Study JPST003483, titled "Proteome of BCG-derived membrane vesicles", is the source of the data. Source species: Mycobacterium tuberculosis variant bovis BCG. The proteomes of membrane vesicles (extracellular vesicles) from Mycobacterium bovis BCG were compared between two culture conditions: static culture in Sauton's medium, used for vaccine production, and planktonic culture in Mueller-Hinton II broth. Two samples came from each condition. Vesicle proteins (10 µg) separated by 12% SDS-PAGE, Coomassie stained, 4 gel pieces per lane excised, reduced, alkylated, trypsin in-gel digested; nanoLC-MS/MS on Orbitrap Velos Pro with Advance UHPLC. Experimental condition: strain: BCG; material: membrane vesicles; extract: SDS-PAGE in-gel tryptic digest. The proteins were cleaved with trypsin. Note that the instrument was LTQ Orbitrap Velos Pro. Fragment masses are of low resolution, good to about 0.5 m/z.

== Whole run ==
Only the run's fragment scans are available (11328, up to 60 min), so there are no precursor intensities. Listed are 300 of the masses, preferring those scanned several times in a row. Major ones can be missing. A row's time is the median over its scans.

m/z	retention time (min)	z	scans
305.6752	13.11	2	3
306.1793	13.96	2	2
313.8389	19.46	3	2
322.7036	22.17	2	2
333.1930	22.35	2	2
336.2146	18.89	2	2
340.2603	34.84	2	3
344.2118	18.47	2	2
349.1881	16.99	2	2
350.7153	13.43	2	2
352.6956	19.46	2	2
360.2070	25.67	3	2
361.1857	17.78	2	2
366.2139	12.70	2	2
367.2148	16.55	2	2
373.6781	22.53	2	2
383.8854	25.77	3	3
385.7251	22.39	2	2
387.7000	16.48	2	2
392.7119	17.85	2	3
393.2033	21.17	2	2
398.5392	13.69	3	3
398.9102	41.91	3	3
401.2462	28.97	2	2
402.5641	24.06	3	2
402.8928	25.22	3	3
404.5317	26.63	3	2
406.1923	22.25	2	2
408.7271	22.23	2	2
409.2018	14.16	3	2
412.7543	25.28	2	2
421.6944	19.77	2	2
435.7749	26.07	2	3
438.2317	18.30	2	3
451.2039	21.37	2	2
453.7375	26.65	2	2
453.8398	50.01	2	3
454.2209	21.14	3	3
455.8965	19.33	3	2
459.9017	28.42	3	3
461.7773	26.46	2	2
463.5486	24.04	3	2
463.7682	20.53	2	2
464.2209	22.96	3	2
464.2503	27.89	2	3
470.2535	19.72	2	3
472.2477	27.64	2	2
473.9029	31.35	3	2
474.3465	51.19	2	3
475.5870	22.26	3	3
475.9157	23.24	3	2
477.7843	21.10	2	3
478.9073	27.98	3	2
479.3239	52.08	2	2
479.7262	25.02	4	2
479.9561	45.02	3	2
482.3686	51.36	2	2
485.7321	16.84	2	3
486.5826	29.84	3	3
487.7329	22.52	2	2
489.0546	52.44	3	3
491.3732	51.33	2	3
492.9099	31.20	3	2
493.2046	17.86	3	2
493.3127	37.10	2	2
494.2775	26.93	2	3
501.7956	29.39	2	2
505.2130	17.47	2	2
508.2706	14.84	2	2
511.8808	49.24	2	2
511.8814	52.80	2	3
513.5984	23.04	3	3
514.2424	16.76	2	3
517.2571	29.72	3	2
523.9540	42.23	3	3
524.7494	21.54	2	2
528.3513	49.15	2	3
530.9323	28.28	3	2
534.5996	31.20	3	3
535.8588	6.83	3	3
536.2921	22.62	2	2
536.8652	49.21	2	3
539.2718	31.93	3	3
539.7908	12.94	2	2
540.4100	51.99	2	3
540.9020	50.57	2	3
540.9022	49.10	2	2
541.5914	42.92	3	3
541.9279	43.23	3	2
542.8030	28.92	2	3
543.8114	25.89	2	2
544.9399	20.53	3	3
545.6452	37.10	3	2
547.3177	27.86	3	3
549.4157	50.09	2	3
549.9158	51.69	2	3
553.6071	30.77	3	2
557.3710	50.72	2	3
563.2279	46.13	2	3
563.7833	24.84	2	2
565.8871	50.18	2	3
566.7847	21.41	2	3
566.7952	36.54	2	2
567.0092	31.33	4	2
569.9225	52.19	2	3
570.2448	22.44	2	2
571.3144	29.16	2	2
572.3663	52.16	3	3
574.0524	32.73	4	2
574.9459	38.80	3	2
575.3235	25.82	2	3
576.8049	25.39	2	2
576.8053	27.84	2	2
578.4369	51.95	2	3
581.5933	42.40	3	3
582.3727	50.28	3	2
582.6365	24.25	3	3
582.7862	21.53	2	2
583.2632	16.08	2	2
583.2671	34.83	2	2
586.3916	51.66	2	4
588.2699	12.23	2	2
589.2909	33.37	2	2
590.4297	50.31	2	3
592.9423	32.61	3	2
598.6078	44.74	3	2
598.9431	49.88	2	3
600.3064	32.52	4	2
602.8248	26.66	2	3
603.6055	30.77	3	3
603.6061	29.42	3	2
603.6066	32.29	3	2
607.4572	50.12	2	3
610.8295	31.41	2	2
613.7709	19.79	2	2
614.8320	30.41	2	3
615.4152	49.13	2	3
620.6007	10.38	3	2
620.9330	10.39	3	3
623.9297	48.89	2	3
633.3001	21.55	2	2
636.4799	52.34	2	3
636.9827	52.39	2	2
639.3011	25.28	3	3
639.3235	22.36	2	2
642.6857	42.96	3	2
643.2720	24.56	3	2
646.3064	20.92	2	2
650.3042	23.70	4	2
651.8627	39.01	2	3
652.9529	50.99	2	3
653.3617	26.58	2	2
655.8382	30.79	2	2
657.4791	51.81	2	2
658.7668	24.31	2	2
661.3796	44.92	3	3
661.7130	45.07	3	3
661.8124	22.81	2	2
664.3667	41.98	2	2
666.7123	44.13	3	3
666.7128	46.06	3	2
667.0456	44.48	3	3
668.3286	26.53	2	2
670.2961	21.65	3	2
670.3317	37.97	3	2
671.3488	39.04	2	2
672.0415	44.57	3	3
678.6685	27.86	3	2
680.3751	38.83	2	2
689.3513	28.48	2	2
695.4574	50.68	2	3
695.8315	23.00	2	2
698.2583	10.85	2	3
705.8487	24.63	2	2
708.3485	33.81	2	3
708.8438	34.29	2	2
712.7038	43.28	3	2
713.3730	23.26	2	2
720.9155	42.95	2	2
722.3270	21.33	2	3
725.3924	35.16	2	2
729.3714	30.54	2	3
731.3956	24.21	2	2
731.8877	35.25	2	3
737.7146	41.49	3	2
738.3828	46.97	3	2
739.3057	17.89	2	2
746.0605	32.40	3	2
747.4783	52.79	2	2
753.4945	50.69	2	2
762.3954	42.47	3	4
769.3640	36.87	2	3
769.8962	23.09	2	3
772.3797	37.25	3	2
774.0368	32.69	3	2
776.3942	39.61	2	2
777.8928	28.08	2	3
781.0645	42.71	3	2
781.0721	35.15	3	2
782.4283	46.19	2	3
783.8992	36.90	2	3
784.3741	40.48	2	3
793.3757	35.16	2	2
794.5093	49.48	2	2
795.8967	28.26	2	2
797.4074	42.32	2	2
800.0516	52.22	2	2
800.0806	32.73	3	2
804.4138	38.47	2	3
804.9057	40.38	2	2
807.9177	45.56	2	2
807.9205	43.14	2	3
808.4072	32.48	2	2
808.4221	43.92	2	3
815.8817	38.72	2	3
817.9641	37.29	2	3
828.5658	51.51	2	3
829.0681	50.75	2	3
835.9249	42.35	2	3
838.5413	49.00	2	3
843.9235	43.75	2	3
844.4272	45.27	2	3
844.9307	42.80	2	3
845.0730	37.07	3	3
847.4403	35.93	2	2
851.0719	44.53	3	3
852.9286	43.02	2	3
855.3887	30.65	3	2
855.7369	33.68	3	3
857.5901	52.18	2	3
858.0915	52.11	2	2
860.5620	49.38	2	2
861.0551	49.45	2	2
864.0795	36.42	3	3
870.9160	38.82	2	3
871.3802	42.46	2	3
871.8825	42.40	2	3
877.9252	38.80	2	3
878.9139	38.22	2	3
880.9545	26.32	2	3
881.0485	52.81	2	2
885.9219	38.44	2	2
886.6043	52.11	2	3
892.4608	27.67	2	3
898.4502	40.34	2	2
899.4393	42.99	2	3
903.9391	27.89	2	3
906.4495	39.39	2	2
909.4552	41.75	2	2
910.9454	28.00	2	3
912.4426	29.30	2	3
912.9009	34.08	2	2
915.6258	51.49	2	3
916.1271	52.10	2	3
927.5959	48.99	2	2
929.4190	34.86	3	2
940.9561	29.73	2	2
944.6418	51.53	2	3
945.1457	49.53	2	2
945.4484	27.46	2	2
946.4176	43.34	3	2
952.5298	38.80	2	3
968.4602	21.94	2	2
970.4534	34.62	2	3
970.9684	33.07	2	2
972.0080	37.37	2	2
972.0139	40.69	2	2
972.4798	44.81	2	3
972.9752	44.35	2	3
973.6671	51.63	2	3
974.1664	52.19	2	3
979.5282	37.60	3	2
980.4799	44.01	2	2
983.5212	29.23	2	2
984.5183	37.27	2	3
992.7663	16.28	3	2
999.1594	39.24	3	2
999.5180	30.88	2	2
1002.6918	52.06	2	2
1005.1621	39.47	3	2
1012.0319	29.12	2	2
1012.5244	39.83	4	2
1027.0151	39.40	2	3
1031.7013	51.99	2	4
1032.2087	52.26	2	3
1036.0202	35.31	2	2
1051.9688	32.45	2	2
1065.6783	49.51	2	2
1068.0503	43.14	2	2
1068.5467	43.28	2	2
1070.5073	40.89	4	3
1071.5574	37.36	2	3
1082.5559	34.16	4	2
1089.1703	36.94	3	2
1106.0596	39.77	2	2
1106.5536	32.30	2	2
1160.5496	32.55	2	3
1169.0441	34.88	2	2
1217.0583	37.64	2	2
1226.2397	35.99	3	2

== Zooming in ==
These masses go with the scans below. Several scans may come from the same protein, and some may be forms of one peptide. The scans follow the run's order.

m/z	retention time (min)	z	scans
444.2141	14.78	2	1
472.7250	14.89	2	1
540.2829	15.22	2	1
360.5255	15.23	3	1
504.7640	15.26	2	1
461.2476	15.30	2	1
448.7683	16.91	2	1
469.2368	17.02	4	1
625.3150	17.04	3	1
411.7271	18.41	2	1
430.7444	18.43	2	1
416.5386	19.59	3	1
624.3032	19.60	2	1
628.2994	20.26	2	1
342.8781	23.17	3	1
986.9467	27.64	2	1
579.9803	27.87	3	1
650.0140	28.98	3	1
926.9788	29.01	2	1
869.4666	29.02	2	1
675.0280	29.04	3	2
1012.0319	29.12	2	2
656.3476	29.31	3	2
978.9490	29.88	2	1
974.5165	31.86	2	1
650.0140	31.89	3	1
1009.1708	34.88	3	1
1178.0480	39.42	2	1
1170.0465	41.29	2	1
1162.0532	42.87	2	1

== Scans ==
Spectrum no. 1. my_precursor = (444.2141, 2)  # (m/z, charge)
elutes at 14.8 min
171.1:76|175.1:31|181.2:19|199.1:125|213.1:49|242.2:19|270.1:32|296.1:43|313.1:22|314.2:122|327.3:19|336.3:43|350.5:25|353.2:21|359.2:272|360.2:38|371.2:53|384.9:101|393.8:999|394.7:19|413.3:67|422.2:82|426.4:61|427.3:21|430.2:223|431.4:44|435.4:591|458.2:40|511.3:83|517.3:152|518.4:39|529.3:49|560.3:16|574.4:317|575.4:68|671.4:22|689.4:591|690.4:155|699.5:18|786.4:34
Rank 1: TPDGSAPSR - 0.99
Source protein: Protein translocase subunit SecD (secD, P9WGP1)
What each peak is: 175.1 -> y1 +R, 359.2 -> y3 +PS, 430.2 -> y4 +A, 517.3 -> y5 +S, 574.4 -> y6 +G, 689.4 -> y7 +D, 786.4 -> y8 +P, 393.8 -> y8^2, 199.1 -> b2 +TP, 314.2 -> b3 +D, 371.2 -> b4 +G, 458.2 -> b5 +S, 529.3 -> b6 +A, 413.3 -> y4-17, 671.4 -> y7-18, 384.9 -> y8-18^2, 181.2 -> b2-18, 296.1 -> b3-18, 353.2 -> b4-18, 511.3 -> b6-18, 171.1 -> a2, 435.4 -> precursor-18^2, 360.2 -> y3 13C, 518.4 -> y5 13C, 575.4 -> y6 13C, 690.4 -> y7 13C

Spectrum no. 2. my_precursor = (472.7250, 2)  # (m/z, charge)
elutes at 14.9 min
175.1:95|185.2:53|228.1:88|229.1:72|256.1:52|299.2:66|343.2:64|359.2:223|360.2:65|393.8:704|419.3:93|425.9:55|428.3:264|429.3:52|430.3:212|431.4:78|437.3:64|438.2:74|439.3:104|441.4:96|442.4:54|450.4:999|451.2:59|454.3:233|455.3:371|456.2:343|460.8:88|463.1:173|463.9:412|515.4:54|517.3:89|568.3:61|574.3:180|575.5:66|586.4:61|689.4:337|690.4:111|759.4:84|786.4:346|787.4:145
Compared with scan 1, the neutral mass is about 57.02 Da heavier. Shared peaks include that scan's y1, y3, y4, y5, y6, y7, y8 and y8^2. Shifted by that mass: scan 1's b2 to 256.1, b6 to 586.4.
Rank 1: (cam)-TPDGSAPSR - 0.90
Source protein: Protein translocase subunit SecD (secD, P9WGP1)
What each peak is: 175.1 -> y1 +R, 359.2 -> y3 +PS, 430.3 -> y4 +A, 517.3 -> y5 +S, 574.3 -> y6 +G, 689.4 -> y7 +D, 786.4 -> y8 +P, 393.8 -> y8^2, 256.1 -> b2 +(cam)-TP, 586.4 -> b6, 568.3 -> b6-18, 228.1 -> a2, 343.2 -> a3, 463.9 -> precursor-18^2, 360.2 -> y3 13C, 431.4 -> y4 13C, 575.5 -> y6 13C, 690.4 -> y7 13C, 787.4 -> y8 13C

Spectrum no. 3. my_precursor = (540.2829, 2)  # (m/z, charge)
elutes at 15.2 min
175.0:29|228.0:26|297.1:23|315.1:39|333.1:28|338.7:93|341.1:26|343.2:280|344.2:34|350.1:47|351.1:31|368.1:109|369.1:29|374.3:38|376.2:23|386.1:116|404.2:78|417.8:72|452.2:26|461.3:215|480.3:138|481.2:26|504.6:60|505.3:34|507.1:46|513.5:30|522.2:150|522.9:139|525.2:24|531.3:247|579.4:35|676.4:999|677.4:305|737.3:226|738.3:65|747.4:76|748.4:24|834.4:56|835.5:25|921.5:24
Rank 1: ASSSAPVHPAR - 0.99
Source protein: Protein translocase subunit SecD (secD, P9WGP1)
What each peak is: 175.0 -> y1 +R, 343.2 -> y3 +PA, 480.3 -> y4 +H, 579.4 -> y5 +V, 676.4 -> y6 +P, 338.7 -> y6^2, 747.4 -> y7 +A, 374.3 -> y7^2, 921.5 -> y9 +SS, 461.3 -> y9^2, 333.1 -> b4, 404.2 -> b5 +A, 737.3 -> b8 +PVH, 315.1 -> b4-18, 386.1 -> b5-18, 376.2 -> a5, 531.3 -> precursor-18^2, 481.2 -> y4 13C, 677.4 -> y6 13C, 738.3 -> b8 13C, 748.4 -> y7 13C

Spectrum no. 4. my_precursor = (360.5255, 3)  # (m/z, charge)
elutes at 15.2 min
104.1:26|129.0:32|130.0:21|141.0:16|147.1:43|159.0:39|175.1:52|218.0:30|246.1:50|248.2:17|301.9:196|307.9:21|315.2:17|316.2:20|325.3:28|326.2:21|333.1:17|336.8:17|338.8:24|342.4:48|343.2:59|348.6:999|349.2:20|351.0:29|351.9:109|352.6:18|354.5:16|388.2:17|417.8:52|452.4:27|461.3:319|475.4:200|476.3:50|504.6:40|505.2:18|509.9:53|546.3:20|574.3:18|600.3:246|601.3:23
Same neutral mass as scan 3, at another charge and at about the same time. Shared peaks include that scan's y1, y3, y6^2 and y9^2.
Rank 1: ASSSAPVHPAR - 0.99
Source protein: Protein translocase subunit SecD (secD, P9WGP1)
What each peak is: 175.1 -> y1 +R, 343.2 -> y3 +PA, 338.8 -> y6^2 +PVH, 461.3 -> y9^2 +SSA, 159.0 -> b2 +AS, 600.3 -> b7, 301.9 -> y9-18^3, 218.0 -> a3, 601.3 -> b7 13C

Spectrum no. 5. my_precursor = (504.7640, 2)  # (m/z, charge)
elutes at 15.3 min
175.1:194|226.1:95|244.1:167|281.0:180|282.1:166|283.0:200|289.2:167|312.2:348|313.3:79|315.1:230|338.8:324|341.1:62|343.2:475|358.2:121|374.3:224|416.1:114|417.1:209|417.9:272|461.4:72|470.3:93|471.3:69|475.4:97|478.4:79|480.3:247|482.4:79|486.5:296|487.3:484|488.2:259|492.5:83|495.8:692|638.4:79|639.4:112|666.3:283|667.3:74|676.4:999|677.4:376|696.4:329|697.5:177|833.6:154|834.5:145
Compared with scan 3, the neutral mass is about 71.04 Da lighter. Shared peaks include scan 3's y3, y4, y6, y6^2, y7^2 and y9^2. Moved by the same mass: scan 3's b8 to 666.3 (b7 here).
Rank 1: SSSAPVHPAR - 0.99
Source protein: Protein translocase subunit SecD (secD, P9WGP1)
What each peak is: 343.2 -> y3 +PAR, 480.3 -> y4 +H, 676.4 -> y6 +PV, 338.8 -> y6^2, 374.3 -> y7^2 +A, 461.4 -> y9^2 +SS, 666.3 -> b7, 244.1 -> b3-18, 315.1 -> b4-18, 638.4 -> a7, 175.1 -> b2 or y1, 417.9 -> y8^2 or b9^2, 495.8 -> precursor-18^2, 667.3 -> b7 13C, 677.4 -> y6 13C

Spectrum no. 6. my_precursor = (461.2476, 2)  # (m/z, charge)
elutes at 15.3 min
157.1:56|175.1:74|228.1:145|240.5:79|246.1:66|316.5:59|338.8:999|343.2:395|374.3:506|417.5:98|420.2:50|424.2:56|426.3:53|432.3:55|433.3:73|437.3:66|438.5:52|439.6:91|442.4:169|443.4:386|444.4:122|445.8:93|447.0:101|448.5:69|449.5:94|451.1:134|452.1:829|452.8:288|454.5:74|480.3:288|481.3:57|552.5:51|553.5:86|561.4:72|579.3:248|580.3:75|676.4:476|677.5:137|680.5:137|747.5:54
Rank 1: SSAPVHPAR - 0.99
Source protein: Protein translocase subunit SecD (secD, P9WGP1)
What each peak is: 480.3 -> y4, 676.4 -> y6 +PV, 228.1 -> b3-18, 424.2 -> b5-18, 338.8 -> y6^2 or b7^2, 343.2 -> y3 or b4, 374.3 -> y7^2 or b8^2, 579.3 -> y5 or b6, 452.1 -> precursor-18^2, 481.3 -> y4 13C, 677.5 -> y6 13C

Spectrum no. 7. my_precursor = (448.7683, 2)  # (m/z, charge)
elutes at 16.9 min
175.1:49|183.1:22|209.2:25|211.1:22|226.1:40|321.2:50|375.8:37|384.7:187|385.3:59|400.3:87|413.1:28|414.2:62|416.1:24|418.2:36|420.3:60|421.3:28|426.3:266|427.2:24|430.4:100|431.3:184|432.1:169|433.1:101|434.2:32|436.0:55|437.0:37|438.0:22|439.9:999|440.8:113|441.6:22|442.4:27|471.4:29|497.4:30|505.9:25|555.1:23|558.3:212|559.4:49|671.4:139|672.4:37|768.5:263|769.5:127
Rank 1: KPLSAPGAR - 0.90
Source protein: NADH-quinone oxidoreductase subunit H (nuoH, P9WIX1)
What each peak is: 175.1 -> y1 +R, 400.3 -> y4 +PGA, 471.4 -> y5 +A, 558.3 -> y6 +S, 671.4 -> y7 +L, 768.5 -> y8 +P, 384.7 -> y8^2, 226.1 -> b2 +KP, 426.3 -> b4 +LS, 497.4 -> b5 +A, 209.2 -> b2-17, 321.2 -> b3-18, 439.9 -> precursor-18^2, 427.2 -> b4 13C, 559.4 -> y6 13C, 672.4 -> y7 13C, 769.5 -> y8 13C

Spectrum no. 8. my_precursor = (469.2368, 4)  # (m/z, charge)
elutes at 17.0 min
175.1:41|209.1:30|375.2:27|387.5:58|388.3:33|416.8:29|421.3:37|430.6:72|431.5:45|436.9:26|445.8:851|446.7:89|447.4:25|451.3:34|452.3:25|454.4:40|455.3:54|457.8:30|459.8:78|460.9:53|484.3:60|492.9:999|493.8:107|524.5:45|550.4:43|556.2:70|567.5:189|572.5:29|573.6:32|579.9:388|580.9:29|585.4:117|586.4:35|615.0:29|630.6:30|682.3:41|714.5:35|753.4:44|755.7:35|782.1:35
Rank 1: HARPPSEDNREPIAER - 0.99
Source protein: DUF6542 domain-containing protein (DSJ38_15360, A0AB73YGP5)
What each peak is: 175.1 -> y1 +R, 375.2 -> y3 +AE, 585.4 -> y5 +PI, 714.5 -> y6 +E, 492.9 -> y8^2 +NR, 615.0 -> y10^2 +ED, 579.9 -> y15^3, 209.1 -> b2 +HA, 445.8 -> b8^2, 567.5 -> b15^3 or y5-18, 586.4 -> y5 13C

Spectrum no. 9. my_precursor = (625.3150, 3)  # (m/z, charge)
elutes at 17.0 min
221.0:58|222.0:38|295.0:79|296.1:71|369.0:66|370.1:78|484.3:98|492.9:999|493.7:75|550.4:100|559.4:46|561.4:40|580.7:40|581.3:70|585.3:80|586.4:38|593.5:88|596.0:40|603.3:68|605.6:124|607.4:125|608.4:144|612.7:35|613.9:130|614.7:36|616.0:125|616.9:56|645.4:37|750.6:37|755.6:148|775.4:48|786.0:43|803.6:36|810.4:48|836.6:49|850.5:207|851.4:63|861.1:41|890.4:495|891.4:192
Rank 1: HARPPSEDNREPIAER - 0.99
Source protein: DUF6542 domain-containing protein (DSJ38_15360, A0AB73YGP5)
What each peak is: 585.3 -> y5, 492.9 -> y8^2 +NRE, 550.4 -> y9^2 +D, 755.6 -> y13^2, 559.4 -> b5, 775.4 -> b7 +SE, 890.4 -> b8 +D, 580.7 -> b10^2 +NR, 645.4 -> b11^2 +E, 750.6 -> b13^2 +PI, 786.0 -> b14^2 +A, 850.5 -> b15^2 +E, 586.4 -> y5 13C, 891.4 -> b8 13C

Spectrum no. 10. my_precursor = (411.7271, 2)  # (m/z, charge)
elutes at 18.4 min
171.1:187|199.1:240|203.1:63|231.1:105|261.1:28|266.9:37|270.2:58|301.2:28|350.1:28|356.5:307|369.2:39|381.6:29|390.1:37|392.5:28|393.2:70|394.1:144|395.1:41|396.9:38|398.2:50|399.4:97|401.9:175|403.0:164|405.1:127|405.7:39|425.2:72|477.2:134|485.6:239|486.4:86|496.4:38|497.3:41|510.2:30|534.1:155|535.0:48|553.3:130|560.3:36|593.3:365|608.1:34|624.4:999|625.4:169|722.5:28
Rank 1: VVAGAYSR - 0.98
Source protein: L,D-transpeptidase 5 (lprQ, P9WKV3)
What each peak is: 425.2 -> y3 +YSR, 553.3 -> y5 +GA, 624.4 -> y6 +A, 199.1 -> b2 +VV, 270.2 -> b3 +A, 398.2 -> b5 +GA, 171.1 -> a2, 625.4 -> y6 13C

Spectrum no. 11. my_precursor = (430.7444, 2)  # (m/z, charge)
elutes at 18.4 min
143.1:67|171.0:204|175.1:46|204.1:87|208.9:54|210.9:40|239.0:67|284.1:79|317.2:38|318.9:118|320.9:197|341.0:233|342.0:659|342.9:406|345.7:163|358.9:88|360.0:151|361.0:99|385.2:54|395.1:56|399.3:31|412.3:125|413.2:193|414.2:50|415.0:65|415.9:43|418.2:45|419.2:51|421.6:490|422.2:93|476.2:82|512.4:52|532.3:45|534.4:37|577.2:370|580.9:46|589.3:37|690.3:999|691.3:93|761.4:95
Rank 1: VALTNSAGK - 0.98
Source protein: L,D-transpeptidase 5 (lprQ, P9WKV3)
What each peak is: 204.1 -> y2 +GK, 476.2 -> y5 +NSA, 577.2 -> y6 +T, 690.3 -> y7 +L, 345.7 -> y7^2, 761.4 -> y8 +A, 171.0 -> b2 +VA, 284.1 -> b3 +L, 385.2 -> b4 +T, 143.1 -> a2, 421.6 -> precursor-18^2, 691.3 -> y7 13C

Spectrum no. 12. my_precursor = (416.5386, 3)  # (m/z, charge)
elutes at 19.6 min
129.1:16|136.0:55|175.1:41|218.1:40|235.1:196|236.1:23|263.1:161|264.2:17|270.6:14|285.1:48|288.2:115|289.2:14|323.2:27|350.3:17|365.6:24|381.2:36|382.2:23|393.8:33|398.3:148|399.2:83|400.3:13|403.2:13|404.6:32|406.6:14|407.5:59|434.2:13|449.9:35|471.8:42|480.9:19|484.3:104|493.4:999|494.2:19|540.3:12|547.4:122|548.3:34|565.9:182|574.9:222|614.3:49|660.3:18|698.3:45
Rank 1: VYSATADHDIR - 0.99
Source protein: Non-homologous end joining protein Ku (mku, P9WKD9)
What each peak is: 175.1 -> y1 +R, 288.2 -> y2 +I, 449.9 -> y8^2, 493.4 -> y9^2 +S, 574.9 -> y10^2 +Y, 263.1 -> b2 +VY, 484.3 -> y9-18^2, 565.9 -> y10-18^2, 471.8 -> b9-18^2, 235.1 -> a2, 136.0 -> immonium Y

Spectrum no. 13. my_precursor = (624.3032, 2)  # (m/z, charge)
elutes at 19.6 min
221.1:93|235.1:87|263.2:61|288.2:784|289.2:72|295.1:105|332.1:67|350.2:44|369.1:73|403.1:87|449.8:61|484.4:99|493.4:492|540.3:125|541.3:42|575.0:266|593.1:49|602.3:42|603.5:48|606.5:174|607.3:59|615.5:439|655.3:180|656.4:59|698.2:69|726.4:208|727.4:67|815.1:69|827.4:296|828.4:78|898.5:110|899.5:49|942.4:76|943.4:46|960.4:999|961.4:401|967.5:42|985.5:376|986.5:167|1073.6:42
The same neutral mass as scan 12, in a different charge state and at about the same time. The peaks in common include scan 12's b2, y2, y8^2, y9^2 and y10^2.
Rank 1: VYSATADHDIR - 0.99
Source protein: Non-homologous end joining protein Ku (mku, P9WKD9)
What each peak is: 288.2 -> y2 +IR, 540.3 -> y4 +HD, 655.3 -> y5 +D, 726.4 -> y6 +A, 827.4 -> y7 +T, 898.5 -> y8 +A, 449.8 -> y8^2, 985.5 -> y9 +S, 493.4 -> y9^2, 575.0 -> y10^2 +Y, 263.2 -> b2 +VY, 350.2 -> b3 +S, 960.4 -> b9, 1073.6 -> b10 +I, 967.5 -> y9-18, 484.4 -> y9-18^2, 332.1 -> b3-18, 942.4 -> b9-18, 235.1 -> a2, 403.1 -> b4-18 or y3, 615.5 -> precursor-18^2, 541.3 -> y4 13C, 656.4 -> y5 13C, 727.4 -> y6 13C, 828.4 -> y7 13C, 899.5 -> y8 13C, 961.4 -> b9 13C, 986.5 -> y9 13C

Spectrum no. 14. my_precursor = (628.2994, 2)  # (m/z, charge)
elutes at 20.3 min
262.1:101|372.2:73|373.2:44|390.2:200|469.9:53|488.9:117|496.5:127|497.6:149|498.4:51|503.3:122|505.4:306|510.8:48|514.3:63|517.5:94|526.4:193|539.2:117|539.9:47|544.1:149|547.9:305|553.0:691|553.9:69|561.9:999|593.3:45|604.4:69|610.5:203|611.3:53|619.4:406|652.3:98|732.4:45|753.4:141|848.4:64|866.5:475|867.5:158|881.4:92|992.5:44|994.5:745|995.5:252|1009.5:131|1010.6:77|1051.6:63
Rank 1: IDGTHQTLQGAD - 0.99
Source protein: Cell surface glycolipoprotein MPT83 (mpt83, P9WNF3)
What each peak is: 262.1 -> y3 +GAD, 390.2 -> y4 +Q, 503.3 -> y5 +L, 604.4 -> y6 +T, 732.4 -> y7 +Q, 514.3 -> y10^2 +GTH, 652.3 -> b6, 753.4 -> b7 +T, 866.5 -> b8 +L, 994.5 -> b9 +Q, 1051.6 -> b10 +G, 526.4 -> b10^2, 561.9 -> b11^2 +A, 372.2 -> y4-18, 1009.5 -> y10-18, 505.4 -> y10-18^2, 848.4 -> b8-18, 619.4 -> precursor-18^2, 867.5 -> b8 13C, 995.5 -> b9 13C

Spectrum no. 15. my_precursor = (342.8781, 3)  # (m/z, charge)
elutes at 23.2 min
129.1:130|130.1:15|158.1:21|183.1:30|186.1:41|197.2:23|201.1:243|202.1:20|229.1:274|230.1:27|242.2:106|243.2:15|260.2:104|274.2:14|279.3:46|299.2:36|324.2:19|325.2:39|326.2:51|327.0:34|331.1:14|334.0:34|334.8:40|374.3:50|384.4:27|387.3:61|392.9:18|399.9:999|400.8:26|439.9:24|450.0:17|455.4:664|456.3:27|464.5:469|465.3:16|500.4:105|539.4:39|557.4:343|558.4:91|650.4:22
Rank 1: VEIKPAELK - 0.98
Source protein: Non-homologous end joining protein Ku (mku, P9WKD9)
What each peak is: 260.2 -> y2 +LK, 557.4 -> y5 +PAE, 279.3 -> y5^2, 399.9 -> y7^2 +IK, 464.5 -> y8^2 +E, 229.1 -> b2 +VE, 384.4 -> b7^2, 129.1 -> y1-18, 242.2 -> y2-18, 455.4 -> y8-18^2, 201.1 -> a2, 558.4 -> y5 13C

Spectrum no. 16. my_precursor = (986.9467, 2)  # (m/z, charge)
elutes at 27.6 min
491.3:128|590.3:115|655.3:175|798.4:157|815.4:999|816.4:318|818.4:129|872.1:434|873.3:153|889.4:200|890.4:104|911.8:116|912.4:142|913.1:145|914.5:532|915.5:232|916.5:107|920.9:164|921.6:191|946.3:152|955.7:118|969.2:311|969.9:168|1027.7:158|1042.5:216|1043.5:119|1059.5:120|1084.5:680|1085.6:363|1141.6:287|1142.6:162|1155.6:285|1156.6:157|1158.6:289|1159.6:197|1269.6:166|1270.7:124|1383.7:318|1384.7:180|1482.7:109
Rank 1: DDLM(ox)VNNAGLVC(cam)GGVHTAN - 0.99
Source protein: Cell surface glycolipoprotein MPT83 (mpt83, P9WNF3)
What each peak is: 655.3 -> y7, 815.4 -> y8 +C(cam), 914.5 -> y9 +V, 1027.7 -> y10 +L, 1084.5 -> y11 +G, 1155.6 -> y12 +A, 1269.6 -> y13 +N, 1383.7 -> y14 +N, 1482.7 -> y15 +V, 872.1 -> y17^2 +LM(ox), 491.3 -> b4, 590.3 -> b5 +V, 818.4 -> b7 +NN, 889.4 -> b8 +A, 946.3 -> b9 +G, 1059.5 -> b10 +L, 1158.6 -> b11 +V, 798.4 -> y8-17, 1042.5 -> b10-17, 1141.6 -> b11-17, 816.4 -> y8 13C, 890.4 -> b8 13C, 915.5 -> y9 13C, 1043.5 -> b10-17 13C, 1085.6 -> y11 13C, 1142.6 -> b11-17 13C, 1156.6 -> y12 13C, 1159.6 -> b11 13C, 1270.7 -> y13 13C, 1384.7 -> y14 13C

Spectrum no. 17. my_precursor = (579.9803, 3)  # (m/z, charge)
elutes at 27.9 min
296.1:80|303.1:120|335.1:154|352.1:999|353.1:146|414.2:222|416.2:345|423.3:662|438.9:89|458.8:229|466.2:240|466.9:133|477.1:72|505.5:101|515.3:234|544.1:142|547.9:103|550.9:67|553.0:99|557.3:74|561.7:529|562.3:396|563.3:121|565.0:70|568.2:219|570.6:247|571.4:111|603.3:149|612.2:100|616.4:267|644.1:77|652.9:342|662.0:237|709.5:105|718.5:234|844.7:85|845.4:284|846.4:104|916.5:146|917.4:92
Rank 1: GTHQTLQGADLTVIGAR - 0.99
Source protein: Cell surface glycolipoprotein MPT83 (mpt83, P9WNF3)
What each peak is: 303.1 -> y3 +GAR, 416.2 -> y4 +I, 515.3 -> y5 +V, 616.4 -> y6 +T, 458.8 -> y9^2 +ADL, 550.9 -> y11^2 +QG, 296.1 -> b3 +GTH, 505.5 -> b10^2, 561.7 -> b11^2 +L, 612.2 -> b12^2 +T, 662.0 -> b13^2 +V, 718.5 -> b14^2 +I, 438.9 -> b9-18^2, 553.0 -> b11-18^2, 603.3 -> b12-18^2, 652.9 -> b13-18^2, 709.5 -> b14-18^2

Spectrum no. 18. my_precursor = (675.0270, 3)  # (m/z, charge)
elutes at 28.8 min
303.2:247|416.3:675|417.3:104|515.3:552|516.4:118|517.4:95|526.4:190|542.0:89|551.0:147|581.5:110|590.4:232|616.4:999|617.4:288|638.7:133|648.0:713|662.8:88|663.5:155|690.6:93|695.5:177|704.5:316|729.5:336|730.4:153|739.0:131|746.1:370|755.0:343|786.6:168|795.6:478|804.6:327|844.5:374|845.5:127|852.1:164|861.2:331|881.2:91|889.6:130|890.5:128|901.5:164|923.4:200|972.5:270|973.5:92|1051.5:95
Rank 1: IDGTH(cam)QTLQGADLTVIGAR - 0.35; alternatively (cam)-IDGTHQTLQGADLTVIGAR - 0.30; alternatively ID(cam)GTHQTLQGADLTVIGAR - 0.05
Source protein: Cell surface glycolipoprotein MPT83 (mpt83, P9WNF3), if the peptide is right
What each peak is for the leading candidate: 303.2 -> y3 +GAR, 416.3 -> y4 +I, 515.3 -> y5 +V, 616.4 -> y6 +T, 729.5 -> y7 +L, 844.5 -> y8 +D, 972.5 -> y10 +GA, 551.0 -> y11^2 +Q, 923.4 -> b8, 1051.5 -> b9 +Q, 526.4 -> b9^2, 590.4 -> b11^2 +GA, 648.0 -> b12^2 +D, 704.5 -> b13^2 +L, 755.0 -> b14^2 +T, 804.6 -> b15^2 +V, 861.2 -> b16^2 +I, 889.6 -> b17^2 +G, 542.0 -> y11-18^2, 581.5 -> b11-18^2, 695.5 -> b13-18^2, 746.1 -> b14-18^2, 795.6 -> b15-18^2, 852.1 -> b16-18^2, 417.3 -> y4 13C, 516.4 -> y5 13C, 617.4 -> y6 13C, 730.4 -> y7 13C, 845.5 -> y8 13C, 973.5 -> y10 13C

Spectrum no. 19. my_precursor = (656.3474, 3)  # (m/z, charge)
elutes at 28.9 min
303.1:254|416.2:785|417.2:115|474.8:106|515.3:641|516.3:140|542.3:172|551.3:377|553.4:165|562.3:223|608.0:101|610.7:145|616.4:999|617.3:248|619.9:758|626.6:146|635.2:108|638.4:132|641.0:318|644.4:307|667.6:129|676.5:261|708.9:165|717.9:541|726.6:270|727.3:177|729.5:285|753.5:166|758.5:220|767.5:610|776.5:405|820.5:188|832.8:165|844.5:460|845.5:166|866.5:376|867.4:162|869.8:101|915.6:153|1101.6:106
Compared with scan 17, this peptide measures about 229.10 Da heavier. The peaks in common include that scan's y3, y4, y5, y6 and y11^2. Shifted by that mass, divided by the ion's charge: scan 17's b10^2 to 619.9 (b12^2 here), b11^2 to 676.5 (b13^2 here), b13^2 to 776.5 (b15^2 here).
Rank 1: IDGTHQTLQ(deam)GADLTVIGAR - 0.95
Source protein: Cell surface glycolipoprotein MPT83 (mpt83, P9WNF3)
What each peak is: 303.1 -> y3 +GAR, 416.2 -> y4 +I, 515.3 -> y5 +V, 616.4 -> y6 +T, 729.5 -> y7 +L, 844.5 -> y8 +D, 915.6 -> y9 +A, 1101.6 -> y11 +Q(deam)G, 551.3 -> y11^2, 608.0 -> y12^2 +L, 869.8 -> y17^2, 753.5 -> b7, 866.5 -> b8 +L, 562.3 -> b11^2 +Q(deam)GA, 619.9 -> b12^2 +D, 676.5 -> b13^2 +L, 727.3 -> b14^2 +T, 776.5 -> b15^2 +V, 542.3 -> y11-18^2, 635.2 -> b6-17, 553.4 -> b11-18^2, 717.9 -> b14-18^2, 767.5 -> b15-18^2, 417.2 -> y4 13C, 516.3 -> y5 13C, 617.3 -> y6 13C, 845.5 -> y8 13C, 867.4 -> b8 13C

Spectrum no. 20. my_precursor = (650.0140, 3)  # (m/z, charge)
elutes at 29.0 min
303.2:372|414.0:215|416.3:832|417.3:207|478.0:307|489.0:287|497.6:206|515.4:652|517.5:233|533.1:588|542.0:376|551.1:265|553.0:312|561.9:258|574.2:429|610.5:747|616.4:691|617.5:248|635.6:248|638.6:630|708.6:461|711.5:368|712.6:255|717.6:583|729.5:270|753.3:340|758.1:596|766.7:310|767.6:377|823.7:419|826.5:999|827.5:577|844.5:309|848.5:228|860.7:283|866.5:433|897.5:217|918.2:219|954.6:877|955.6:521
Against scan 19, this peptide measures about 19.00 Da lighter. Shared peaks include scan 19's b7, b8, b11^2, y3, y4, y5, y6 and y7. Moved by the same mass, divided by the ion's charge: that scan's b12^2 to 610.5, b14^2 to 717.6, y11^2 to 542.0, y17^2 to 860.7.
Rank 1: IDGTHQTLQGAD(-h2o)LTVIGAR - 0.80
Source protein: Cell surface glycolipoprotein MPT83 (mpt83, P9WNF3), if the peptide is right
What each peak is: 303.2 -> y3 +GAR, 416.3 -> y4 +I, 515.4 -> y5 +V, 616.4 -> y6 +T, 729.5 -> y7 +L, 826.5 -> y8 +D(-h2o), 414.0 -> y8^2, 897.5 -> y9 +A, 954.6 -> y10 +G, 478.0 -> y10^2, 542.0 -> y11^2 +Q, 860.7 -> y17^2, 574.2 -> y17^3, 918.2 -> y18^2 +D, 753.3 -> b7, 866.5 -> b8 +L, 497.6 -> b9^2 +Q, 561.9 -> b11^2 +GA, 610.5 -> b12^2 +D(-h2o), 717.6 -> b14^2 +LT, 823.7 -> b16^2 +VI, 848.5 -> b8-18, 489.0 -> b9-18^2, 517.5 -> b10-18^2, 417.3 -> y4 13C, 617.5 -> y6 13C, 827.5 -> y8 13C, 955.6 -> y10 13C

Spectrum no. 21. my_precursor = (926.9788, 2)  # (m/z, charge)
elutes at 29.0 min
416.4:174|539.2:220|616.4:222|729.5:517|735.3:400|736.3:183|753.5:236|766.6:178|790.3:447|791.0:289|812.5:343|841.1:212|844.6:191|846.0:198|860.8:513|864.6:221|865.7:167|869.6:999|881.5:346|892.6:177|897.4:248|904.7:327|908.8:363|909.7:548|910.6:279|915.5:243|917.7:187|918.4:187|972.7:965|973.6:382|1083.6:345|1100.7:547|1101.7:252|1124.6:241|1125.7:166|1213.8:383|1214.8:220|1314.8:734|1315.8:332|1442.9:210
Against scan 19, the neutral mass is about 114.08 Da lighter. Shared peaks include scan 19's y4, y6, y7, y8, y9 and y17^2.
Rank 1: DGTHQTLQGADLTVIGAR - 0.99
Source protein: Cell surface glycolipoprotein MPT83 (mpt83, P9WNF3)
What each peak is: 416.4 -> y4, 616.4 -> y6 +TV, 729.5 -> y7 +L, 844.6 -> y8 +D, 915.5 -> y9 +A, 972.7 -> y10 +G, 1100.7 -> y11 +Q, 1213.8 -> y12 +L, 1314.8 -> y13 +T, 1442.9 -> y14 +Q, 841.1 -> y16^2 +TH, 869.6 -> y17^2 +G, 539.2 -> b5, 753.5 -> b7 +TL, 881.5 -> b8 +Q, 1124.6 -> b11 +GAD, 1083.6 -> y11-17, 864.6 -> b8-17, 918.4 -> precursor-18^2, 973.6 -> y10 13C, 1101.7 -> y11 13C, 1125.7 -> b11 13C, 1214.8 -> y12 13C, 1315.8 -> y13 13C

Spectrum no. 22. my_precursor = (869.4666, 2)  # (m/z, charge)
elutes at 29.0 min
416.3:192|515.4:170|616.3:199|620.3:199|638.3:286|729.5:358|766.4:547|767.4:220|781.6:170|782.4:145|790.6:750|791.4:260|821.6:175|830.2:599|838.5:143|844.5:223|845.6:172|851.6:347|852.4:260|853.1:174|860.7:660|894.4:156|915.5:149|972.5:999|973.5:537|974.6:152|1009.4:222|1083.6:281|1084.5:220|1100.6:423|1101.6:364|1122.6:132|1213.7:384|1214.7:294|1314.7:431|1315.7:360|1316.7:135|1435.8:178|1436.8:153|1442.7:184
The same neutral mass as scan 17, at another charge. Recurring here: that scan's y4, y5 and y6.
Rank 1: GTHQTLQGADLTVIGAR - 0.99
Source protein: Cell surface glycolipoprotein MPT83 (mpt83, P9WNF3)
What each peak is: 416.3 -> y4, 515.4 -> y5 +V, 616.3 -> y6 +T, 729.5 -> y7 +L, 844.5 -> y8 +D, 915.5 -> y9 +A, 972.5 -> y10 +G, 1100.6 -> y11 +Q, 1213.7 -> y12 +L, 1314.7 -> y13 +T, 1442.7 -> y14 +Q, 790.6 -> y15^2 +H, 638.3 -> b6, 766.4 -> b7 +Q, 894.4 -> b9 +GA, 1009.4 -> b10 +D, 1122.6 -> b11 +L, 1435.8 -> b14 +TVI, 1083.6 -> y11-17, 620.3 -> b6-18, 860.7 -> precursor-18^2, 767.4 -> b7 13C, 973.5 -> y10 13C, 1084.5 -> y11-17 13C, 1101.6 -> y11 13C, 1214.7 -> y12 13C, 1315.7 -> y13 13C, 1436.8 -> b14 13C

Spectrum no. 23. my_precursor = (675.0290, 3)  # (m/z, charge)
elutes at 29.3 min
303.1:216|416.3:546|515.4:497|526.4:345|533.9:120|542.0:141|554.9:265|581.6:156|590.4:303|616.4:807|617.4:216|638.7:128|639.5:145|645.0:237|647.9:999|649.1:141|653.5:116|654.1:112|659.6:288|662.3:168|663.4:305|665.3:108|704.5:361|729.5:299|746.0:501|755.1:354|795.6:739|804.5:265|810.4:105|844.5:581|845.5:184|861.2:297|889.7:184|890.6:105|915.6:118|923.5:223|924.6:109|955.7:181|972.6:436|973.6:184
Rank 1: IDGTH(cam)QTLQGADLTVIGAR - 0.45; alternatively (cam)-IDGTHQTLQGADLTVIGAR - 0.15; alternatively ID(cam)GTHQTLQGADLTVIGAR - 0.05
Source protein: Cell surface glycolipoprotein MPT83 (mpt83, P9WNF3), if the peptide is right
What each peak is for the leading candidate: 303.1 -> y3 +GAR, 416.3 -> y4 +I, 515.4 -> y5 +V, 616.4 -> y6 +T, 729.5 -> y7 +L, 844.5 -> y8 +D, 915.6 -> y9 +A, 972.6 -> y10 +G, 955.7 -> y18^2, 810.4 -> b7, 923.5 -> b8 +L, 526.4 -> b9^2 +Q, 554.9 -> b10^2 +G, 590.4 -> b11^2 +A, 647.9 -> b12^2 +D, 704.5 -> b13^2 +L, 755.1 -> b14^2 +T, 804.5 -> b15^2 +V, 861.2 -> b16^2 +I, 889.7 -> b17^2 +G, 542.0 -> y11-18^2, 746.0 -> b14-18^2, 795.6 -> b15-18^2, 617.4 -> y6 13C, 845.5 -> y8 13C, 924.6 -> b8 13C, 973.6 -> y10 13C

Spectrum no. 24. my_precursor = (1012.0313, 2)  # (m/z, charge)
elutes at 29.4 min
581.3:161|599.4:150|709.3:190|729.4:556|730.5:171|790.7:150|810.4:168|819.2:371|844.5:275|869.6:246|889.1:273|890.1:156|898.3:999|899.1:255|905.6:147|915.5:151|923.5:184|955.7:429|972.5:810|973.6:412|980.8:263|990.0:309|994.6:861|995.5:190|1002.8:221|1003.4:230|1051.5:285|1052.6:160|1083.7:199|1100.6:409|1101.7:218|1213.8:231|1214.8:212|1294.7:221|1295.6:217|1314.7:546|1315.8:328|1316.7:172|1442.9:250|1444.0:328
Compared with scan 19, the neutral mass is about 56.03 Da heavier. Recurring here: that scan's y7, y8 and y9. Shifted by that mass, divided by the ion's charge: that scan's y17^2 to 898.3.
Rank 1: IDGTH(cam)QTLQGADLTVIGAR - 0.70
Source protein: Cell surface glycolipoprotein MPT83 (mpt83, P9WNF3), if the peptide is right
What each peak is: 729.4 -> y7, 844.5 -> y8 +D, 915.5 -> y9 +A, 972.5 -> y10 +G, 1100.6 -> y11 +Q, 1213.8 -> y12 +L, 1314.7 -> y13 +T, 1442.9 -> y14 +Q, 819.2 -> y15^2 +H(cam), 869.6 -> y16^2 +T, 898.3 -> y17^2 +G, 955.7 -> y18^2 +D, 581.3 -> b5, 709.3 -> b6 +Q, 810.4 -> b7 +T, 923.5 -> b8 +L, 1051.5 -> b9 +Q, 1294.7 -> b12 +GAD, 599.4 -> y6-17, 889.1 -> y17-18^2, 905.6 -> b8-18, 730.5 -> y7 13C, 973.6 -> y10 13C, 1052.6 -> b9 13C, 1101.7 -> y11 13C, 1214.8 -> y12 13C, 1295.6 -> b12 13C, 1315.8 -> y13 13C

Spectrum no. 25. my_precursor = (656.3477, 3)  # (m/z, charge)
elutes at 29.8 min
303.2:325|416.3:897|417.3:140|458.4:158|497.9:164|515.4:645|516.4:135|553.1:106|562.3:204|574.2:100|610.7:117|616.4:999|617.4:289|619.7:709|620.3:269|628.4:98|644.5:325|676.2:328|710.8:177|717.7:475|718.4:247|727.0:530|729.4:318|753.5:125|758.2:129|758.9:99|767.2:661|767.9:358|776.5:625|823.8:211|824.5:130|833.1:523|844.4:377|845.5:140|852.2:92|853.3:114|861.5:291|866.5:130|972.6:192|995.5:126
The same precursor as scan 19. The peaks in common include scan 19's b14^2, b15^2, y3, y4, y5, y6, y7 and y8.
Rank 1: IDGTHQTLQ(deam)GADLTVIGAR - 0.95
Source protein: Cell surface glycolipoprotein MPT83 (mpt83, P9WNF3)
What each peak is: 303.2 -> y3 +GAR, 416.3 -> y4 +I, 515.4 -> y5 +V, 616.4 -> y6 +T, 729.4 -> y7 +L, 844.4 -> y8 +D, 458.4 -> y9^2 +A, 972.6 -> y10 +G, 753.5 -> b7, 866.5 -> b8 +L, 995.5 -> b9 +Q(deam), 562.3 -> b11^2 +GA, 619.7 -> b12^2 +D, 676.2 -> b13^2 +L, 727.0 -> b14^2 +T, 776.5 -> b15^2 +V, 833.1 -> b16^2 +I, 417.3 -> y4 13C, 516.4 -> y5 13C, 617.4 -> y6 13C, 845.5 -> y8 13C

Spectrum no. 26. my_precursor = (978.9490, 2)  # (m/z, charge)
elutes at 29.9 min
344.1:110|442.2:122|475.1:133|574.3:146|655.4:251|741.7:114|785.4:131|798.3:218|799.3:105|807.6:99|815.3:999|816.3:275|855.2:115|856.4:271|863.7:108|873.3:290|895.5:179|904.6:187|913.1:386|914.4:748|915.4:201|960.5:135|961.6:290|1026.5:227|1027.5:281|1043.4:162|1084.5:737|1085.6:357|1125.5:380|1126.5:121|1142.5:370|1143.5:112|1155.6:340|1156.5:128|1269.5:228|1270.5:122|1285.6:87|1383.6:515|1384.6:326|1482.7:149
Against scan 16, the neutral mass is about 16.00 Da lighter. Shared peaks include that scan's y8, y9, y10, y11, y12, y13, y14 and y15. Moved by the same mass: scan 16's b4 to 475.1, b5 to 574.3, b8 to 873.3, b10 to 1043.4, b11 to 1142.5.
Rank 1: DDLMVNNAGLVC(cam)GGVHTAN - 0.99
Source protein: Cell surface glycolipoprotein MPT83 (mpt83, P9WNF3)
What each peak is: 442.2 -> y4, 655.4 -> y7 +GGV, 815.3 -> y8 +C(cam), 914.4 -> y9 +V, 1027.5 -> y10 +L, 1084.5 -> y11 +G, 1155.6 -> y12 +A, 1269.5 -> y13 +N, 1383.6 -> y14 +N, 1482.7 -> y15 +V, 807.6 -> y16^2 +M, 344.1 -> b3 +DDL, 475.1 -> b4 +M, 574.3 -> b5 +V, 873.3 -> b8 +NNA, 1043.4 -> b10 +GL, 1142.5 -> b11 +V, 913.1 -> b18^2, 785.4 -> b7-17, 856.4 -> b8-17, 1026.5 -> b10-17, 1125.5 -> b11-17, 1285.6 -> b12-17, 798.3 -> y8-17 or y16-18^2, 816.3 -> y8 13C, 915.4 -> y9 13C, 1085.6 -> y11 13C, 1126.5 -> b11-17 13C, 1143.5 -> b11 13C, 1156.5 -> y12 13C, 1270.5 -> y13 13C, 1384.6 -> y14 13C

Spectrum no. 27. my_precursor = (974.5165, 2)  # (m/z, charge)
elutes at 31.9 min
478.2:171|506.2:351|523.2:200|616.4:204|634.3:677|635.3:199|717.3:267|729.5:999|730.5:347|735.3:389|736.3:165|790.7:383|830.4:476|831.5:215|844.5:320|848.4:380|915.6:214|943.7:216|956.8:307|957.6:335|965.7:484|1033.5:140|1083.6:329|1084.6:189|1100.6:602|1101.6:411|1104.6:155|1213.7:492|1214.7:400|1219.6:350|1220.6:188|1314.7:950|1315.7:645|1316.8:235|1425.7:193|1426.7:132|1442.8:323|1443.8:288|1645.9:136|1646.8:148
Rank 1: ID(-h2o)GTHQTLQGADLTVIGAR - 0.45; alternatively IDGT(-h2o)HQTLQGADLTVIGAR - 0.40
Source protein: Cell surface glycolipoprotein MPT83 (mpt83, P9WNF3)
What each peak is for the leading candidate: 616.4 -> y6, 729.5 -> y7 +L, 844.5 -> y8 +D, 915.6 -> y9 +A, 1100.6 -> y11 +QG, 1213.7 -> y12 +L, 1314.7 -> y13 +T, 1442.8 -> y14 +Q, 790.7 -> y15^2 +H, 506.2 -> b5, 634.3 -> b6 +Q, 735.3 -> b7 +T, 848.4 -> b8 +L, 1033.5 -> b10 +QG, 1104.6 -> b11 +A, 1219.6 -> b12 +D, 1645.9 -> b16, 1425.7 -> y14-17, 717.3 -> b7-18, 830.4 -> b8-18, 478.2 -> a5, 965.7 -> precursor-18^2, 635.3 -> b6 13C, 730.5 -> y7 13C, 736.3 -> b7 13C, 1101.6 -> y11 13C, 1214.7 -> y12 13C, 1220.6 -> b12 13C, 1315.7 -> y13 13C, 1426.7 -> y14-17 13C, 1443.8 -> y14 13C, 1646.8 -> b16 13C

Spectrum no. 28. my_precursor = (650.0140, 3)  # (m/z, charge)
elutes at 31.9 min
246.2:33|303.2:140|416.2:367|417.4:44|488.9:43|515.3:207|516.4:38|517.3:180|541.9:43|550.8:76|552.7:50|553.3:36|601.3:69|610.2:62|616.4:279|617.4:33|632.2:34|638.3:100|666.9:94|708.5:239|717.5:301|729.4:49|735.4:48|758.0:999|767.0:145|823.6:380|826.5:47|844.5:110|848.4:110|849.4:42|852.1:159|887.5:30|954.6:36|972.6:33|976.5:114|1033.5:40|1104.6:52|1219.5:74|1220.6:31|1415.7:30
Rank 1: IDGT(-h2o)HQTLQGADLTVIGAR - 0.35; alternatively ID(-h2o)GTHQTLQGADLTVIGAR - 0.25; alternatively IDGTHQT(-h2o)LQGADLTVIGAR - 0.25
Source protein: Cell surface glycolipoprotein MPT83 (mpt83, P9WNF3)
What each peak is for the leading candidate: 246.2 -> y2 +AR, 303.2 -> y3 +G, 416.2 -> y4 +I, 515.3 -> y5 +V, 616.4 -> y6 +T, 729.4 -> y7 +L, 844.5 -> y8 +D, 972.6 -> y10 +GA, 550.8 -> y11^2 +Q, 735.4 -> b7, 848.4 -> b8 +L, 976.5 -> b9 +Q, 488.9 -> b9^2, 1033.5 -> b10 +G, 517.3 -> b10^2, 1104.6 -> b11 +A, 552.7 -> b11^2, 1219.5 -> b12 +D, 610.2 -> b12^2, 666.9 -> b13^2 +L, 717.5 -> b14^2 +T, 767.0 -> b15^2 +V, 823.6 -> b16^2 +I, 852.1 -> b17^2 +G, 887.5 -> b18^2 +A, 826.5 -> y8-18, 954.6 -> y10-18, 541.9 -> y11-18^2, 601.3 -> b12-18^2, 1415.7 -> b14-18, 708.5 -> b14-18^2, 758.0 -> b15-18^2, 417.4 -> y4 13C, 516.4 -> y5 13C, 617.4 -> y6 13C, 849.4 -> b8 13C, 1220.6 -> b12 13C

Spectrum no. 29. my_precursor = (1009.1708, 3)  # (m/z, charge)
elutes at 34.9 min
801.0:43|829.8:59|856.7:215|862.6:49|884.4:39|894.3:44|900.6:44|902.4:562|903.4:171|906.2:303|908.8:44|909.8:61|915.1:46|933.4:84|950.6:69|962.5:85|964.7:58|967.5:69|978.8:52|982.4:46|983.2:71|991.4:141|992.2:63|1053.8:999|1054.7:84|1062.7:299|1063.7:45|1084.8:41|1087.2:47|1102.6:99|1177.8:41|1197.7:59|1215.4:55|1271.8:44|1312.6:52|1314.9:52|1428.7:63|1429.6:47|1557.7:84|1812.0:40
Rank 1: VNGLGVSGSEVVVDGDNLVITVPGNDGSEAR - 0.90
Source protein: Protein translocase subunit SecD (secD, P9WGP1)
What each peak is: 902.4 -> y9, 1102.6 -> y11 +TV, 1215.4 -> y12 +I, 915.1 -> y18^2, 964.7 -> y19^2 +V, 900.6 -> b10, 856.7 -> b18^2, 906.2 -> b19^2 +V, 962.5 -> b20^2 +I, 1062.7 -> b22^2 +TV, 884.4 -> y9-18, 1053.8 -> b22-18^2, 903.4 -> y9 13C

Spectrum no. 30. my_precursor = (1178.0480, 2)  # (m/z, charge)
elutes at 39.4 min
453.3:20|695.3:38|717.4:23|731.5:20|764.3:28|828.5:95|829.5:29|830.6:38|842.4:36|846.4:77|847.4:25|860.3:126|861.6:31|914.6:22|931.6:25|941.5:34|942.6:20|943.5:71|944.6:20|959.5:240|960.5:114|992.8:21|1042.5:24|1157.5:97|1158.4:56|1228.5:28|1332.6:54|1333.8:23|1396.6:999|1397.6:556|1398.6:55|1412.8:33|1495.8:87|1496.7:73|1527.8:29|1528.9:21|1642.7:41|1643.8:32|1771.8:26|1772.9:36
Rank 1: EIEVLEFVPAADVDPM(ox)M(ox)FDR - 0.99
Source protein: Non-homologous end joining protein Ku (mku, P9WKD9)
What each peak is: 731.5 -> y5, 828.5 -> y6 +P, 943.5 -> y7 +D, 1042.5 -> y8 +V, 1157.5 -> y9 +D, 1228.5 -> y10 +A, 1396.6 -> y12 +PA, 1495.8 -> y13 +V, 1642.7 -> y14 +F, 860.3 -> b7, 959.5 -> b8 +V, 1412.8 -> b13, 1527.8 -> b14 +D, 453.3 -> b4-18, 695.3 -> b6-18, 842.4 -> b7-18, 941.5 -> b8-18, 931.6 -> a8, 829.5 -> y6 13C, 942.6 -> b8-18 13C, 944.6 -> y7 13C, 960.5 -> b8 13C, 1158.4 -> y9 13C, 1397.6 -> y12 13C, 1496.7 -> y13 13C, 1528.9 -> b14 13C, 1643.8 -> y14 13C

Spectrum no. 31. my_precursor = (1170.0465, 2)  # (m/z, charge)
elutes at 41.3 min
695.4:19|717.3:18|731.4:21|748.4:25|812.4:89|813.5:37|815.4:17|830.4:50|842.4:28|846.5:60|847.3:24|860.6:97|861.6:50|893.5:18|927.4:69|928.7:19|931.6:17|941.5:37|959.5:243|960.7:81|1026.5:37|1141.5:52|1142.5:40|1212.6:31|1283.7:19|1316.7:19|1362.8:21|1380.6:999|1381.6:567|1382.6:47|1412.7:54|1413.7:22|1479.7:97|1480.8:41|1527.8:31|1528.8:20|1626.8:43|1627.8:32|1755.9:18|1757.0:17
Compared with scan 30, the neutral mass is about 16.00 Da lighter. Shared peaks include that scan's b7, b8, b13 and b14. Moved by the same mass: that scan's y6 to 812.4, y7 to 927.4, y8 to 1026.5, y9 to 1141.5, y10 to 1212.6.
Rank 1: EIEVLEFVPAADVDPM(ox)MFDR - 0.55; alternatively EIEVLEFVPAADVDPMM(ox)FDR - 0.45
Source protein: Non-homologous end joining protein Ku (mku, P9WKD9)
What each peak is for the leading candidate: 812.4 -> y6, 927.4 -> y7 +D, 1026.5 -> y8 +V, 1141.5 -> y9 +D, 1212.6 -> y10 +A, 1380.6 -> y12 +PA, 1479.7 -> y13 +V, 1626.8 -> y14 +F, 860.6 -> b7, 959.5 -> b8 +V, 1412.7 -> b13, 1527.8 -> b14 +D, 731.4 -> y13-18^2, 695.4 -> b6-18, 842.4 -> b7-18, 941.5 -> b8-18, 931.6 -> a8, 813.5 -> y6 13C, 861.6 -> b7 13C, 960.7 -> b8 13C, 1142.5 -> y9 13C, 1381.6 -> y12 13C, 1413.7 -> b13 13C, 1480.8 -> y13 13C, 1528.8 -> b14 13C, 1627.8 -> y14 13C

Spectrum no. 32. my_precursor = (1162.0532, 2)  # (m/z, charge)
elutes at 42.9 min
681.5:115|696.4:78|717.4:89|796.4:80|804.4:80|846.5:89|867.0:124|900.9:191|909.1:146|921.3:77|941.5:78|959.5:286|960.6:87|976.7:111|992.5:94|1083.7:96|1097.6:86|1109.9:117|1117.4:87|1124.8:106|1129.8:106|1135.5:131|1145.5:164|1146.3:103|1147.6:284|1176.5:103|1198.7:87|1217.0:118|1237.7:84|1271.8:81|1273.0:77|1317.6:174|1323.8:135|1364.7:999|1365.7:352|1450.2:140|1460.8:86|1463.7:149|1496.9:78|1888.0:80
Against scan 30, the neutral mass is about 31.99 Da lighter. Shared peaks include scan 30's b8. Shifted by that mass: that scan's y6 to 796.4, y12 to 1364.7, y13 to 1463.7.
Rank 1: EIEVLEFVPAADVDPMMFDR - 0.90
Source protein: Non-homologous end joining protein Ku (mku, P9WKD9)
What each peak is: 796.4 -> y6, 1364.7 -> y12, 1463.7 -> y13 +V, 976.7 -> y17^2, 1097.6 -> y19^2 +IE, 959.5 -> b8, 1198.7 -> b11 +PAA, 992.5 -> y8-18, 696.4 -> b6-17, 941.5 -> b8-18, 960.6 -> b8 13C, 1365.7 -> y12 13C

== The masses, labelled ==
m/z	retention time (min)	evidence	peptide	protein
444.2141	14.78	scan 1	TPDGSAPSR	secD
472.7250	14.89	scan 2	(cam)-TPDGSAPSR	secD
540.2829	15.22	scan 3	ASSSAPVHPAR	secD
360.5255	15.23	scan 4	ASSSAPVHPAR	secD
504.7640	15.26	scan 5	SSSAPVHPAR	secD
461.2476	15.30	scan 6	SSAPVHPAR	secD
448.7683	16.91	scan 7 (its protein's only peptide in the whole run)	KPLSAPGAR	nuoH (rests on one peptide)
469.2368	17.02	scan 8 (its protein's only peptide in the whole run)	HARPPSEDNREPIAER	DUF6542 domain-containing protein (A0AB73YGP5) (rests on one peptide)
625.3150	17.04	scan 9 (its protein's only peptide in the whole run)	HARPPSEDNREPIAER	DUF6542 domain-containing protein (A0AB73YGP5) (rests on one peptide)
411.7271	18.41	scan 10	VVAGAYSR	lprQ
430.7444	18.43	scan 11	VALTNSAGK	lprQ
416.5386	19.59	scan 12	VYSATADHDIR	mku
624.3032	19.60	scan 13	VYSATADHDIR	mku
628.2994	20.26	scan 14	IDGTHQTLQGAD	mpt83
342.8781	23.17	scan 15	VEIKPAELK	mku
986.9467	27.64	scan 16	DDLM(ox)VNNAGLVC(cam)GGVHTAN	mpt83
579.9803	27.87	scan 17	GTHQTLQGADLTVIGAR	mpt83
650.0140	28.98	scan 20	IDGTHQTLQGAD(-h2o)LTVIGAR (uncertain)	mpt83, if the peptide is right
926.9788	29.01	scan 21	DGTHQTLQGADLTVIGAR	mpt83
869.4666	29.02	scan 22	GTHQTLQGADLTVIGAR	mpt83
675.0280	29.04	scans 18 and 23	IDGTH(cam)QTLQGADLTVIGAR (only a guess)	mpt83, if the peptide is right
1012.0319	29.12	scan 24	IDGTH(cam)QTLQGADLTVIGAR (uncertain)	mpt83, if the peptide is right
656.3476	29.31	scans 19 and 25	IDGTHQTLQ(deam)GADLTVIGAR	mpt83
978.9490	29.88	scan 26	DDLMVNNAGLVC(cam)GGVHTAN	mpt83
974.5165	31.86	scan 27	ID(-h2o)GTHQTLQGADLTVIGAR (site uncertain)	mpt83
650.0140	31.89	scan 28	IDGT(-h2o)HQTLQGADLTVIGAR (site uncertain)	mpt83
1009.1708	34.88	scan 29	VNGLGVSGSEVVVDGDNLVITVPGNDGSEAR	secD
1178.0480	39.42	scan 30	EIEVLEFVPAADVDPM(ox)M(ox)FDR	mku
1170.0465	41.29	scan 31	EIEVLEFVPAADVDPM(ox)MFDR (site uncertain)	mku
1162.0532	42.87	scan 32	EIEVLEFVPAADVDPMMFDR	mku

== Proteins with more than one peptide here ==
- Scans 1, 2, 3, 4, 5, 6 and 29: 5 peptides of Protein translocase subunit SecD (secD, P9WGP1). These scans cover residues 2-12, 56-64 and 78-108 of its 573 residues.
- Scans 10 and 11: 2 peptides of L,D-transpeptidase 5 (lprQ, P9WKV3). These scans cover residues 96-112 of its 451 residues.
- Scans 12, 13, 15, 30, 31 and 32: 3 peptides of Non-homologous end joining protein Ku (mku, P9WKD9). These scans cover residues 20-30, 89-108 and 185-193 of its 273 residues.
- Scans 14, 16, 17, 19, 21, 22, 25, 26, 27 and 28: 5 peptides of Cell surface glycolipoprotein MPT83 (mpt83, P9WNF3). These scans cover residues 168-205 of its 220 residues. Scans 18, 20, 23 and 24 may belong here too.